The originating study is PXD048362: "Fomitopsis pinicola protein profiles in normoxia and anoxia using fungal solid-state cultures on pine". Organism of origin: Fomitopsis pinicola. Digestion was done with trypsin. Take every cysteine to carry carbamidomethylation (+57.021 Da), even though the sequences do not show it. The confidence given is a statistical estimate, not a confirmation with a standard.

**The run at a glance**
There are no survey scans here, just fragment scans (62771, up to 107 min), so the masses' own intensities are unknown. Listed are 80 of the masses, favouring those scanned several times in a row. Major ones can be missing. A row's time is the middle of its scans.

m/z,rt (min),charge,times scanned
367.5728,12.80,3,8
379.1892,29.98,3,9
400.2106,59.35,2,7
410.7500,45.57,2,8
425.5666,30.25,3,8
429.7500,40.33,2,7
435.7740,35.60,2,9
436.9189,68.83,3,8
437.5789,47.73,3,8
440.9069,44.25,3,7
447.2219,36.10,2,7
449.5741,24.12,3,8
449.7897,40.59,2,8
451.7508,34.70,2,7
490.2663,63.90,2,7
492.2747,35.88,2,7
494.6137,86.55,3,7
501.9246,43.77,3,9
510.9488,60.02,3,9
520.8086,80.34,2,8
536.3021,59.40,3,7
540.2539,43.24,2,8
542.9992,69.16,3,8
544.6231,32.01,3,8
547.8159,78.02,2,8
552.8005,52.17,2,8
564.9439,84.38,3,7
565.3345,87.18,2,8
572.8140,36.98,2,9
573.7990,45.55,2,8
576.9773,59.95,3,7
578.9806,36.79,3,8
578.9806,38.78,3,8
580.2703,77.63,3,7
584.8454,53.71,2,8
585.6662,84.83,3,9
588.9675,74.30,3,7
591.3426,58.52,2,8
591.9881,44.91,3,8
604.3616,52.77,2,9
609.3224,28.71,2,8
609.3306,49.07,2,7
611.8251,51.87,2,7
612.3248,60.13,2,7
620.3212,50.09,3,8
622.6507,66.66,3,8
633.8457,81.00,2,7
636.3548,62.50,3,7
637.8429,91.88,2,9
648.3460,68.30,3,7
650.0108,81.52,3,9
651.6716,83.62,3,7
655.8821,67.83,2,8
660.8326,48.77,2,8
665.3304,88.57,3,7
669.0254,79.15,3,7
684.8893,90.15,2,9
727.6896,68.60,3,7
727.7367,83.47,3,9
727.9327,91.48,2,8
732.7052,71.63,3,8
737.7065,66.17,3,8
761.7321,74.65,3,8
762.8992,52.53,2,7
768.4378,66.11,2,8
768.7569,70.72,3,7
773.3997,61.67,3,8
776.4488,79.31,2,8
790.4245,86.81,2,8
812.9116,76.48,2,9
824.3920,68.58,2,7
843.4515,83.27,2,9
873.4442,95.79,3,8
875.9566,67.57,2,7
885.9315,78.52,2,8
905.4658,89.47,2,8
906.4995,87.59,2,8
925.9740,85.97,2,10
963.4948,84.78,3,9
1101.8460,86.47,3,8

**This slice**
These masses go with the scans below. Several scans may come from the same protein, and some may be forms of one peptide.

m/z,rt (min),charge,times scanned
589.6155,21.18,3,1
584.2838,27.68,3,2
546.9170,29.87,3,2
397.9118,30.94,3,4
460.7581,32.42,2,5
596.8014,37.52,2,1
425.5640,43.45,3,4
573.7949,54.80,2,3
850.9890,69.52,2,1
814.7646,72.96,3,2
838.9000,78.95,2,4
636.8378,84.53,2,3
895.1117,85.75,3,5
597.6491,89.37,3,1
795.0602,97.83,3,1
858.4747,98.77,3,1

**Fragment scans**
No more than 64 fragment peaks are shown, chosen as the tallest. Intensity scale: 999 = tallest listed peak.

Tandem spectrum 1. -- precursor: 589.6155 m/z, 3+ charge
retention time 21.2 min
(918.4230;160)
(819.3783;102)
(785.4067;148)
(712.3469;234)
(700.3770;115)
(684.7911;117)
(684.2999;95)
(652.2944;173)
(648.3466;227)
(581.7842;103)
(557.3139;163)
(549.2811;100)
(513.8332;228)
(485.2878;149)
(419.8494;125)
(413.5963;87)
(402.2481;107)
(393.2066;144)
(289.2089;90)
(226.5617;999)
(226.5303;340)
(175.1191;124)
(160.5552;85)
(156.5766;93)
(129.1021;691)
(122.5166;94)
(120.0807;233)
Putative peptide: KTGICGSDVHYM[+15.9949]VAGR (prob. 90%)
Annotation: y1 at 175.1191; y4 at 402.2481; y5-CH4SO at 485.2878; y5 at 549.2811; y6-CH4SO at 648.3466; y12-CH4SO²⁺ at 652.2944; y12²⁺ at 684.2999; y6 at 712.3469; y7-CH4SO at 785.4067; b8 at 819.3783; b9 at 918.4230

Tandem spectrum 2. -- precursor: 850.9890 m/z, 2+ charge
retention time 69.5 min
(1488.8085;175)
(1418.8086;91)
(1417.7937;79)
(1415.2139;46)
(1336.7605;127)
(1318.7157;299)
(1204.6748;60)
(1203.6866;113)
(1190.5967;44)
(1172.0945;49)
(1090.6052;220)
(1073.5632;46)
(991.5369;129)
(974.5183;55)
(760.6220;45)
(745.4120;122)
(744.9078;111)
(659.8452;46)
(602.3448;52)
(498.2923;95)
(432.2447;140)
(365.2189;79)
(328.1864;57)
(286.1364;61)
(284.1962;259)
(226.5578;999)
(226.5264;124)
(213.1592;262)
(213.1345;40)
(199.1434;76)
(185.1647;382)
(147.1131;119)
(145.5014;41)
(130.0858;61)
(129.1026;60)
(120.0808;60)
Putative peptide: VIAVDIVQNRLDFAK (prob. 99%)
Annotation: immonium F at 120.0808; y1-H2O at 129.1026; y1-NH3 at 130.0858; y1 at 147.1131; a2 at 185.1647; b2 at 213.1592; b3 at 284.1962; VDI internal at 328.1864; y3 at 365.2189; y7²⁺ at 432.2447; b5 at 498.2923; y10²⁺ at 602.3448; y13²⁺ at 744.9078; y13²⁺ M+1 at 745.4120; y8-NH3 at 974.5183; y8 at 991.5369; y9-NH3 at 1073.5632; y9 at 1090.6052; y10 at 1203.6866; y11 at 1318.7157; b12 at 1336.7605; y12 at 1417.7937; y12 M+1 at 1418.8086; y13 at 1488.8085

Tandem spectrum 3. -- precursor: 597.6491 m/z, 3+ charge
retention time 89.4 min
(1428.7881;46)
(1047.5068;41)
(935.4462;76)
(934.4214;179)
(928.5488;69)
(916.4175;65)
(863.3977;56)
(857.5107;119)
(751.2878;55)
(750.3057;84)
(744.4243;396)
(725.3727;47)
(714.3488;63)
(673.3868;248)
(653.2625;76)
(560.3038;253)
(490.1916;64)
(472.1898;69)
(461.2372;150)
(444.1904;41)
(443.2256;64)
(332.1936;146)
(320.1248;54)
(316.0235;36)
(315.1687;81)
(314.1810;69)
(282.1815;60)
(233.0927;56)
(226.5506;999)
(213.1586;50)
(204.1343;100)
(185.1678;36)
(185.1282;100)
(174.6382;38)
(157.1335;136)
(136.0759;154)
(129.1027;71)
Putative peptide: YGPGDYPLAIALVEQGK (prob. 99%)
Annotation: y1-H2O at 129.1027; immonium Y at 136.0759; LA-CO internal at 157.1335; LA internal at 185.1282; y2 at 204.1343; LV internal at 213.1586; PLA internal at 282.1815; y3-H2O at 314.1810; y3-NH3 at 315.1687; y3 at 332.1936; y4-H2O at 443.2256; y4 at 461.2372; b5-H2O at 472.1898; b5 at 490.1916; y5 at 560.3038; b6 at 653.2625; y6 at 673.3868; y7 at 744.4243; b7 at 750.3057; y8 at 857.5107; b8 at 863.3977; b9-H2O at 916.4175; y9 at 928.5488; b9 at 934.4214; b10 at 1047.5068

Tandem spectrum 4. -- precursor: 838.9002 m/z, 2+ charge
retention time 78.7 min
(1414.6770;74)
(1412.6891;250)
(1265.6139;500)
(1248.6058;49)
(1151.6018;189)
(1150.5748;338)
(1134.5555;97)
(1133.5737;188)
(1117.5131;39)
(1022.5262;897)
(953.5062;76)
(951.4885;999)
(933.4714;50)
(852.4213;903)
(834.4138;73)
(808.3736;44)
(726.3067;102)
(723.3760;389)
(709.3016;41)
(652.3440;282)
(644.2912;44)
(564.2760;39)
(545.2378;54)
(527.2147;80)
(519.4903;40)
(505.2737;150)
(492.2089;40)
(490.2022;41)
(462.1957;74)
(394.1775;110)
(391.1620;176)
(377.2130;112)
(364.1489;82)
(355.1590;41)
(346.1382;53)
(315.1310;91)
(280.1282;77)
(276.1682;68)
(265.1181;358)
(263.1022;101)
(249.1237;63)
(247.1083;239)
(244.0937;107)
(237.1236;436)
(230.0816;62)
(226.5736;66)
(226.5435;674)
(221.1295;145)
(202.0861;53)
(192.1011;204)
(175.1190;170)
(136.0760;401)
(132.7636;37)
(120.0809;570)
Putative peptide: YTFDQAVEAFQTTR (prob. 99%)
Annotation: immonium F at 120.0809; immonium Y at 136.0760; y1 at 175.1190; TF-CO internal at 221.1295; a2 at 237.1236; DQ internal at 244.0937; b2-H2O at 247.1083; TF internal at 249.1237; FD internal at 263.1022; b2 at 265.1181; y2 at 276.1682; DQA internal at 315.1310; TFD-H2O internal at 346.1382; TFD internal at 364.1489; y3 at 377.2130; FDQ internal at 391.1620; b3-H2O at 394.1775; FDQA internal at 462.1957; TFDQ internal at 492.2089; y4 at 505.2737; b4 at 527.2147; y5 at 652.3440; y6 at 723.3760; b6 at 726.3067; y7-H2O at 834.4138; y7 at 852.4213; y8-H2O at 933.4714; y8 at 951.4885; y9 at 1022.5262; y10 at 1150.5748; y11 at 1265.6139; y12 at 1412.6891

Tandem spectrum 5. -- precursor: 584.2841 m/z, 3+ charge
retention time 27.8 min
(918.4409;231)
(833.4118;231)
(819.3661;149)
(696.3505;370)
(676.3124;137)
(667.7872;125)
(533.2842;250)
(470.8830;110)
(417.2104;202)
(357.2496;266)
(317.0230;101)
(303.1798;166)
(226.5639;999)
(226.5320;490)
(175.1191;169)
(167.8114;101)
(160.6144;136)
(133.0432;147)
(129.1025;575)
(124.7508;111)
Compared with scan 1, the neutral mass is about 15.99 Da lighter. Recurring here: that scan's b8, b9 and y1. Shifted by that mass: scan 1's y5 to 533.2842, y6 to 696.3505.
Putative peptide: KTGICGSDVHYMVAGR (prob. 90%)
Annotation: immonium C(cam) at 133.0432; y1 at 175.1191; y3 at 303.1798; y7²⁺ at 417.2104; y5 at 533.2842; y12-NH3²⁺ at 667.7872; y6 at 696.3505; b8 at 819.3661; y7 at 833.4118; b9 at 918.4409

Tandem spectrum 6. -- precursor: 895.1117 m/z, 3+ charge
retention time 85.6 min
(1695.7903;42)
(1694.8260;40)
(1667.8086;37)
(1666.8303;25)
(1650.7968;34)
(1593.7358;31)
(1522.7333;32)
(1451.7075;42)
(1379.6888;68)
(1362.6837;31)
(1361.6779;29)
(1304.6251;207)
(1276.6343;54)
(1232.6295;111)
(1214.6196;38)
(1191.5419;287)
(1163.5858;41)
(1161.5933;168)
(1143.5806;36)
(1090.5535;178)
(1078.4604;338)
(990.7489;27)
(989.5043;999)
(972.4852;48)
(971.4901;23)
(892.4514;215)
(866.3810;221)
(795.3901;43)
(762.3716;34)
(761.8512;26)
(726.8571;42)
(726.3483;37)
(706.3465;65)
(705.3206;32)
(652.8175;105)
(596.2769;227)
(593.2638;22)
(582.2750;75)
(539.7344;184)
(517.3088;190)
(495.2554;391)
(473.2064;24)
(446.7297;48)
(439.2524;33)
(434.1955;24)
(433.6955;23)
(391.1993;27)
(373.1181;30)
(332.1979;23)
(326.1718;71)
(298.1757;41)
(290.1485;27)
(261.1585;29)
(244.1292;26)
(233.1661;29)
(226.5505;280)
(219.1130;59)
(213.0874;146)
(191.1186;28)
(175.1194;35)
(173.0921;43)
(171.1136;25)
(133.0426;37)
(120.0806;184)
Putative peptide: SGRYELCPDIIFAATPPYDGTLAR (prob. 99%)
Annotation: immonium F at 120.0806; immonium C(cam) at 133.0426; AT internal at 173.0921; y1 at 175.1194; FA-CO internal at 191.1186; PD internal at 213.0874; FA internal at 219.1130; IF-CO internal at 233.1661; AAT internal at 244.1292; IF internal at 261.1585; FAA internal at 290.1485; PDI internal at 326.1718; IFA internal at 332.1979; CPD internal at 373.1181; FAAT internal at 391.1993; b7²⁺ at 433.6955; b7²⁺ M+1 at 434.1955; PDII internal at 439.2524; y8²⁺ at 446.7297; y9²⁺ at 495.2554; y5 at 517.3088; b9²⁺ at 539.7344; b5 at 593.2638; b10²⁺ at 596.2769; b11²⁺ at 652.8175; b6 at 706.3465; b12²⁺ at 726.3483; y7 at 795.3901; b7 at 866.3810; y8 at 892.4514; y9-H2O at 971.4901; y9-NH3 at 972.4852; y9 at 989.5043; b9 at 1078.4604; y10 at 1090.5535; y11-H2O at 1143.5806; y11 at 1161.5933; b10 at 1191.5419; y12-H2O at 1214.6196; y12 at 1232.6295; a11 at 1276.6343; b11 at 1304.6251; y13-H2O at 1361.6779; y13-NH3 at 1362.6837; y13 at 1379.6888; b12 at 1451.7075; b13 at 1522.7333; a15 at 1666.8303; b15 at 1694.8260

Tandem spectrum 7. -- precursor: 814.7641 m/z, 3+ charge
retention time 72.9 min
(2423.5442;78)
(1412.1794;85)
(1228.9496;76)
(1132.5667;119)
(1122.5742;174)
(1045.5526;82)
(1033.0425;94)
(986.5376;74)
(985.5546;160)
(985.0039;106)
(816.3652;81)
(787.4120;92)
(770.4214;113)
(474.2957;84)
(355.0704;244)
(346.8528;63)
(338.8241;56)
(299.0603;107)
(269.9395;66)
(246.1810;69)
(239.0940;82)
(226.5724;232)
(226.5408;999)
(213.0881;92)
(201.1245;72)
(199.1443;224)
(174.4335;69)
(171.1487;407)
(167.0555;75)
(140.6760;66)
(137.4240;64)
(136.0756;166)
Putative peptide: VVYEQRPIPDISDDEVLVEVK (prob. 90%)
Annotation: immonium Y at 136.0756; a2 at 171.1487; b2 at 199.1443; y2 at 246.1810; y4 at 474.2957; b17²⁺ at 985.0039; b8 at 985.5546; y9 at 1045.5526; y19²⁺ at 1122.5742; y10 at 1132.5667

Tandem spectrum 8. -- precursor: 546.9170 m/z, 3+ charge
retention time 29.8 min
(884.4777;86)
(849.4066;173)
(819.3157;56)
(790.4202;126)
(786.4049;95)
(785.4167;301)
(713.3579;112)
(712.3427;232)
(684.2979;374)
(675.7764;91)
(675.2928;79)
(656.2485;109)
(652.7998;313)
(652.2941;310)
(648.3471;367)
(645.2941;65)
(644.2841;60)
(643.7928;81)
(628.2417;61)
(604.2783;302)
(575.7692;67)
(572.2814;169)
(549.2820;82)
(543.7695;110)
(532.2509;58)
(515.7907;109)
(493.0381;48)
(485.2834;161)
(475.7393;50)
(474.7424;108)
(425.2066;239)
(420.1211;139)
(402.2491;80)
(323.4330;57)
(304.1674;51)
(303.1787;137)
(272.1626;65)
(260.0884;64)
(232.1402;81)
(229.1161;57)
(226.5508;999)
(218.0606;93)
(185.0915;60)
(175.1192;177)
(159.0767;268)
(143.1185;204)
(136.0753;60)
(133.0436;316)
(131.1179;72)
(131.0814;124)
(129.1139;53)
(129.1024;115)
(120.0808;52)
Against scan 1, the neutral mass is about 128.10 Da lighter. Recurring here: that scan's y1, y4, y5, y6 and y12²⁺.
Putative peptide: TGICGSDVHYM[+15.9949]VAGR (prob. 99%)
Annotation: immonium R at 129.1139; a2 at 131.0814; immonium C(cam) at 133.0436; immonium Y at 136.0753; b2 at 159.0767; y1 at 175.1192; y2 at 232.1402; GSD internal at 260.0884; b3 at 272.1626; y3 at 303.1787; y4 at 402.2491; CGSD internal at 420.1211; y7²⁺ at 425.2066; y8²⁺ at 474.7424; y5-CH4SO at 485.2834; y9²⁺ at 532.2509; y10-CH4SO²⁺ at 543.7695; y5 at 549.2820; y11-CH4SO²⁺ at 572.2814; y10²⁺ at 575.7692; y11²⁺ at 604.2783; y6-CH4SO at 648.3471; y12-CH4SO²⁺ at 652.2941; y12-CH4SO²⁺ M+1 at 652.7998; y12-H2O²⁺ at 675.2928; y12-NH3²⁺ at 675.7764; y12²⁺ at 684.2979; y6 at 712.3427; y7 at 849.4066; y8-CH4SO at 884.4777

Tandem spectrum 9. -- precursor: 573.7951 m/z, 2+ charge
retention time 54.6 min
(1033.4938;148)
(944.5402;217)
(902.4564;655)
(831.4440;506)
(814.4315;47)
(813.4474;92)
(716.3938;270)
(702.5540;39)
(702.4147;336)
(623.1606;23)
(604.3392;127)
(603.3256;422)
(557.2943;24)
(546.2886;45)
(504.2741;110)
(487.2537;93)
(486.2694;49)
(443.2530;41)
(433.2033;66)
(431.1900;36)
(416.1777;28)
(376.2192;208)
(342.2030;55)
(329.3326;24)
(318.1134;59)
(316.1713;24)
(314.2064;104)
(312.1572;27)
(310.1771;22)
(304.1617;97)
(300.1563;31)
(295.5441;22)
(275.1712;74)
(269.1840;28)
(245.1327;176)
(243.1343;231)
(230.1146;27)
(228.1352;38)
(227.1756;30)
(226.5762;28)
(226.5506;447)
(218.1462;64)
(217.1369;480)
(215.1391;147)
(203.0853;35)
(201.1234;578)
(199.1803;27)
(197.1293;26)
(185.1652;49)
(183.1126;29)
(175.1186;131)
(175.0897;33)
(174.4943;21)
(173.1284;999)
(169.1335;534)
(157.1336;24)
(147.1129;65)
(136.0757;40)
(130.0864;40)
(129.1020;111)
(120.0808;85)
Putative peptide: LMADLGIEER (prob. 99%)
Annotation: y1 at 175.1186; a2 at 217.1369; b2 at 245.1327; ADL internal at 300.1563; y2 at 304.1617; b3 at 316.1713; MAD internal at 318.1134; y3-NH3 at 416.1777; y3 at 433.2033; y4 at 546.2886; y6 at 716.3938; y8 at 902.4564; y9 at 1033.4938

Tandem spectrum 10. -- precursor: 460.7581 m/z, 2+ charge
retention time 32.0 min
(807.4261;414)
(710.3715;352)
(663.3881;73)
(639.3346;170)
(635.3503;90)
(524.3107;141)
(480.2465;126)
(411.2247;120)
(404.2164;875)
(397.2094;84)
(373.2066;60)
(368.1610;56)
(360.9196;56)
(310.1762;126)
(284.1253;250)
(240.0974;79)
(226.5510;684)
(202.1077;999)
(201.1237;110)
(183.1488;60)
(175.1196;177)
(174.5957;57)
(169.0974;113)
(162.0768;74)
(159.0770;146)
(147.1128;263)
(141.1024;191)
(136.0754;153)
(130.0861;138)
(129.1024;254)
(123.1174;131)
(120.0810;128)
Putative peptide: IPADITYK (prob. 99%)
Annotation: y1-H2O at 129.1024; y1-NH3 at 130.0861; immonium Y at 136.0754; PA-CO internal at 141.1024; y1 at 147.1128; PA internal at 169.0974; a2 at 183.1488; PAD internal at 284.1253; y2 at 310.1762; b4 at 397.2094; y7²⁺ at 404.2164; y3 at 411.2247; y4 at 524.3107; y5 at 639.3346; y6 at 710.3715; y7 at 807.4261

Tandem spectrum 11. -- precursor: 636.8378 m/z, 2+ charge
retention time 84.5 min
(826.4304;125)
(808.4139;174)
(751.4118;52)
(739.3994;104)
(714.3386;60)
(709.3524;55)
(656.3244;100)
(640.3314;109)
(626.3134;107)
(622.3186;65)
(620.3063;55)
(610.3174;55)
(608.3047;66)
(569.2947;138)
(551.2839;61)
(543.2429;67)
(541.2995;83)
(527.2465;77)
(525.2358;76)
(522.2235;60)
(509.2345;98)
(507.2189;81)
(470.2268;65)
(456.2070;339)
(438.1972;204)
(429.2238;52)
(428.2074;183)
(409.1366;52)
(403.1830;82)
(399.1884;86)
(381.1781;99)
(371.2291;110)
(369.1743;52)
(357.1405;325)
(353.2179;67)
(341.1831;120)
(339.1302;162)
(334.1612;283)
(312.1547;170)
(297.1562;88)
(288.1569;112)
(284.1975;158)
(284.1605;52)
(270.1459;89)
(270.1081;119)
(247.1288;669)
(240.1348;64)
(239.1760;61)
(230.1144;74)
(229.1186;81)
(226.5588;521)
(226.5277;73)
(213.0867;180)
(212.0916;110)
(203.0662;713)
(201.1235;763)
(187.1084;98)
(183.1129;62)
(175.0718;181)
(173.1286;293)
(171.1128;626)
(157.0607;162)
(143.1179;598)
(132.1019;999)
Putative peptide: AVISGPDVSISDI (prob. 99%)
Annotation: y1 at 132.1019; a2 at 143.1179; b2 at 171.1128; y2-H2O at 229.1186; y2 at 247.1288; GPD internal at 270.1081; SIS-H2O internal at 270.1459; b3 at 284.1975; SIS internal at 288.1569; PDV internal at 312.1547; y3 at 334.1612; b4-H2O at 353.2179; SGPD internal at 357.1405; GPDV internal at 369.1743; b4 at 371.2291; PDVS internal at 399.1884; SISD internal at 403.1830; b7-H2O at 622.3186; b7 at 640.3314; b8 at 739.3994; b9-H2O at 808.4139; b9 at 826.4304

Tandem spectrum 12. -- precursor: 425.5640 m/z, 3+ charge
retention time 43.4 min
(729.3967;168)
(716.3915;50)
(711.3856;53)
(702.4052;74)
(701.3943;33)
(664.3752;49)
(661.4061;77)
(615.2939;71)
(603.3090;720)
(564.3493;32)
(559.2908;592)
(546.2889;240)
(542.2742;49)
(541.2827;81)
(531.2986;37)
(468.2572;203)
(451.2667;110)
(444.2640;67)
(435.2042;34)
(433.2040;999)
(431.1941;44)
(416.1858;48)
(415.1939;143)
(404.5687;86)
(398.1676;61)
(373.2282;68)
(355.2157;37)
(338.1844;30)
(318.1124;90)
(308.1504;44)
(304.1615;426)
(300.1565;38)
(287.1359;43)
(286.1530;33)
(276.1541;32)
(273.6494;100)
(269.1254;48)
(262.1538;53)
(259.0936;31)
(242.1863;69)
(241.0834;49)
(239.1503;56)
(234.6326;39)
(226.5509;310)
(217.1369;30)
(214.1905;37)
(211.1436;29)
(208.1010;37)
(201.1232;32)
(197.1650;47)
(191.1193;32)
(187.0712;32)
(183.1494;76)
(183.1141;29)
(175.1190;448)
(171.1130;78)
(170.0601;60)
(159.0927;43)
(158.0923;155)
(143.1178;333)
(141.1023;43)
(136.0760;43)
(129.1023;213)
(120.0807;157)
Against scan 9, the neutral mass is about 128.09 Da heavier. The peaks in common include scan 9's y1, y2, y3, y4 and y6. Shifted by that mass: that scan's b2 to 373.2282 (b3 here), b3 to 444.2640 (b4 here).
Putative peptide: KLMADLGIEER (prob. 99%)
Annotation: LG-CO internal at 143.1178; y1-NH3 at 158.0923; LG internal at 171.1130; y1 at 175.1190; AD internal at 187.0712; y3-H2O²⁺ at 208.1010; a2 at 214.1905; EE-H2O internal at 241.0834; b2 at 242.1863; EE internal at 259.0936; y4²⁺ at 273.6494; y2-H2O at 286.1530; y2-NH3 at 287.1359; ADL internal at 300.1565; y2 at 304.1615; MAD internal at 318.1124; b3-H2O at 355.2157; b3 at 373.2282; y3-H2O at 415.1939; LMAD internal at 431.1941; y3 at 433.2040; b4 at 444.2640; a5 at 531.2986; b5-H2O at 541.2827; y4 at 546.2889; b5 at 559.2908; y5 at 603.3090; b7-H2O at 711.3856; y6 at 716.3915; b7 at 729.3967

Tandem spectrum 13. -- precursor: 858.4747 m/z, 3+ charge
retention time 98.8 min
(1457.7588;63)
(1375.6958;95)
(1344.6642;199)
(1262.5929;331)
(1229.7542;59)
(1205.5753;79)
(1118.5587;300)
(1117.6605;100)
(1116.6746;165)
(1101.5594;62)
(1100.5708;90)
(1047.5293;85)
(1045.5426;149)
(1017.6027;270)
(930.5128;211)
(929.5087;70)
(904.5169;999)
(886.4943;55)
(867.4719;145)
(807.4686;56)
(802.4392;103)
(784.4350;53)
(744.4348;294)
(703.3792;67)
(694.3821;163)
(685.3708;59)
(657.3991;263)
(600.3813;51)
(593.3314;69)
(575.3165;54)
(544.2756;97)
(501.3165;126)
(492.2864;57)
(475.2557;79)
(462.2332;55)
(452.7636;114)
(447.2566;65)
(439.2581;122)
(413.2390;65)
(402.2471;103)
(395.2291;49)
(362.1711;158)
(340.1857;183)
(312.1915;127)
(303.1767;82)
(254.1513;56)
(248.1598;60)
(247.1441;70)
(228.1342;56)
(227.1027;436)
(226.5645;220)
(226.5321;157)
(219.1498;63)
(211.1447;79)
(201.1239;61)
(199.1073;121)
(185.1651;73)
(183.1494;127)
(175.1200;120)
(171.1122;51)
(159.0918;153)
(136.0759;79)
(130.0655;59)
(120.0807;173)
Putative peptide: IGGTFVQVGMGAPEIVLPITTMLTK (prob. 99%)
Annotation: immonium F at 120.0807; b2 at 171.1122; LP-CO internal at 183.1494; PE-CO internal at 199.1073; LP internal at 211.1447; FV-CO internal at 219.1498; PE internal at 227.1027; b3 at 228.1342; FV internal at 247.1441; y2 at 248.1598; PIT internal at 312.1915; PEI internal at 340.1857; y7-H2O²⁺ at 395.2291; PITT internal at 413.2390; PEIV internal at 439.2581; y8²⁺ at 452.7636; y4-NH3 at 475.2557; y4 at 492.2864; b6 at 575.3165; y5 at 593.3314; b7-H2O at 685.3708; y6 at 694.3821; b7 at 703.3792; b8-H2O at 784.4350; b8 at 802.4392; y7 at 807.4686; y17²⁺ at 886.4943; y8 at 904.5169; y9 at 1017.6027; b11 at 1047.5293; b12-H2O at 1100.5708; y10 at 1116.6746; b12 at 1118.5587; y11 at 1229.7542; b14 at 1344.6642; b15 at 1457.7588

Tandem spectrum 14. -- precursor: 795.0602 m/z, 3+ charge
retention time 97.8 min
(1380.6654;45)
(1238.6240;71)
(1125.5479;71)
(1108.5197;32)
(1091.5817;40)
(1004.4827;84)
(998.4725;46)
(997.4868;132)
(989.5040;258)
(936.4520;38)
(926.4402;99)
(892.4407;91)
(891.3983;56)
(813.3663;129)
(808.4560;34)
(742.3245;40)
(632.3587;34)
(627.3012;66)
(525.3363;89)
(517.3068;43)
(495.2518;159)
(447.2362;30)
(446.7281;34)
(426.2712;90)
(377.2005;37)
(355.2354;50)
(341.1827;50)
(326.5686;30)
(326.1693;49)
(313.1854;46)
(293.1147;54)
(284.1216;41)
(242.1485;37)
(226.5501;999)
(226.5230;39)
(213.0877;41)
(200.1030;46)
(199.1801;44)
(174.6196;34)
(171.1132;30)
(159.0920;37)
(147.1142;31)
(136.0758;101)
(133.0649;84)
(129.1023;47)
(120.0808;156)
Against scan 6, the neutral mass is about 300.15 Da lighter. Shared peaks include scan 6's y5, y8, y8²⁺, y9 and y9²⁺. Moved by the same mass: scan 6's b5 to 293.1147 (b2 here), b10 to 891.3983 (b7 here), b11 to 1004.4827 (b8 here).
Putative peptide: YELCPDIIFAATPPYDGTLAR (prob. 90%)
Annotation: immonium F at 120.0808; immonium Y at 136.0758; b2 at 293.1147; PDI internal at 326.1693; AATP internal at 341.1827; y8²⁺ at 446.7281; y9²⁺ at 495.2518; y5 at 517.3068; b7 at 891.3983; y8 at 892.4407; y9 at 989.5040; b8 at 1004.4827

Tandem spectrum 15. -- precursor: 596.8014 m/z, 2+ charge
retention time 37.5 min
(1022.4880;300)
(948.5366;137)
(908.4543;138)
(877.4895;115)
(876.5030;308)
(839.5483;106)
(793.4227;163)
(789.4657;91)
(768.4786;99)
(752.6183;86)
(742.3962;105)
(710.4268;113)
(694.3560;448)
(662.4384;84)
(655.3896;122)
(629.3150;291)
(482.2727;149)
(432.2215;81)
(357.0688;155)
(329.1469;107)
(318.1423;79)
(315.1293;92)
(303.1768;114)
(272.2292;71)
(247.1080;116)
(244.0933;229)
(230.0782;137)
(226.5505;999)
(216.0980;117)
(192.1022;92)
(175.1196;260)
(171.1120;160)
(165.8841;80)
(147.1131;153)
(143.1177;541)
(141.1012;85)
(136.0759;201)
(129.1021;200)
Putative peptide: GINDVVYEQR (prob. 99%)
Annotation: immonium Y at 136.0759; a2 at 143.1177; b2 at 171.1120; y1 at 175.1196; y2 at 303.1768; NDV internal at 329.1469; y3 at 432.2215; y5 at 694.3560; y6 at 793.4227; y7 at 908.4543; y8 at 1022.4880

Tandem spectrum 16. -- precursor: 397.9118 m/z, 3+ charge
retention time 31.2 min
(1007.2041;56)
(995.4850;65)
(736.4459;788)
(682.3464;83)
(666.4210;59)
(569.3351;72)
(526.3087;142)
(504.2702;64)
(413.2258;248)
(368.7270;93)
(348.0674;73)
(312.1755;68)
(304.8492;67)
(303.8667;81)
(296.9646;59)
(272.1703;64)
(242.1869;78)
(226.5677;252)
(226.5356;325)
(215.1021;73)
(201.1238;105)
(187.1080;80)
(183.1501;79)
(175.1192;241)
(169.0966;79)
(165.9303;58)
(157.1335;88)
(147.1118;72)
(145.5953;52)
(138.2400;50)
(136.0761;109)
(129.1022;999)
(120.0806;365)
Putative peptide: VDLKPLITHR (prob. 99%)
Annotation: y1 at 175.1192; a2 at 187.1080; b2 at 215.1021; y2 at 312.1755; y6²⁺ at 368.7270; y3 at 413.2258; y4 at 526.3087; b6 at 666.4210; y6 at 736.4459

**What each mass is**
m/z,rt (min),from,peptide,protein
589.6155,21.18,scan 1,KTGICGSDVHYM[+15.9949]VAGR,Enoyl reductase (ER) domain-containing protein (S8FR83)
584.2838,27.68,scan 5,KTGICGSDVHYMVAGR,Enoyl reductase (ER) domain-containing protein (S8FR83)
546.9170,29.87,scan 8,TGICGSDVHYM[+15.9949]VAGR,Enoyl reductase (ER) domain-containing protein (S8FR83)
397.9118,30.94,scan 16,VDLKPLITHR,Enoyl reductase (ER) domain-containing protein (S8FR83)
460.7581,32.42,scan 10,IPADITYK,Enoyl reductase (ER) domain-containing protein (S8FR83)
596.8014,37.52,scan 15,GINDVVYEQR,Enoyl reductase (ER) domain-containing protein (S8FR83)
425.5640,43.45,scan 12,KLMADLGIEER,Enoyl reductase (ER) domain-containing protein (S8FR83)
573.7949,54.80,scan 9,LMADLGIEER,Enoyl reductase (ER) domain-containing protein (S8FR83)
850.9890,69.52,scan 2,VIAVDIVQNRLDFAK,Enoyl reductase (ER) domain-containing protein (S8FR83)
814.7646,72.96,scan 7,VVYEQRPIPDISDDEVLVEVK,Enoyl reductase (ER) domain-containing protein (S8FR83)
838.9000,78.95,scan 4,YTFDQAVEAFQTTR,Enoyl reductase (ER) domain-containing protein (S8FR83)
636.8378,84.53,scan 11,AVISGPDVSISDI,Enoyl reductase (ER) domain-containing protein (S8FR83)
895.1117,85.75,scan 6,SGRYELCPDIIFAATPPYDGTLAR,Enoyl reductase (ER) domain-containing protein (S8FR83)
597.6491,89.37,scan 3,YGPGDYPLAIALVEQGK,Enoyl reductase (ER) domain-containing protein (S8FR83)
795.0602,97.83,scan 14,YELCPDIIFAATPPYDGTLAR,Enoyl reductase (ER) domain-containing protein (S8FR83)
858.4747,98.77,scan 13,IGGTFVQVGMGAPEIVLPITTMLTK,Enoyl reductase (ER) domain-containing protein (S8FR83)

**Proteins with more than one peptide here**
- Scans 1, 2, 3, 4, 5, 6, 7, 8, 9, 10, 11, 12, 13, 14, 15 and 16: 15 peptides of Enoyl reductase (ER) domain-containing protein (FOMPIDRAFT_1022297, S8FR83, Fomitopsis schrenkii). These scans cover residues 11-51, 103-126, 130-137, 196-210, 239-249, 276-300, 310-350 and 363-375 of its 375 residues.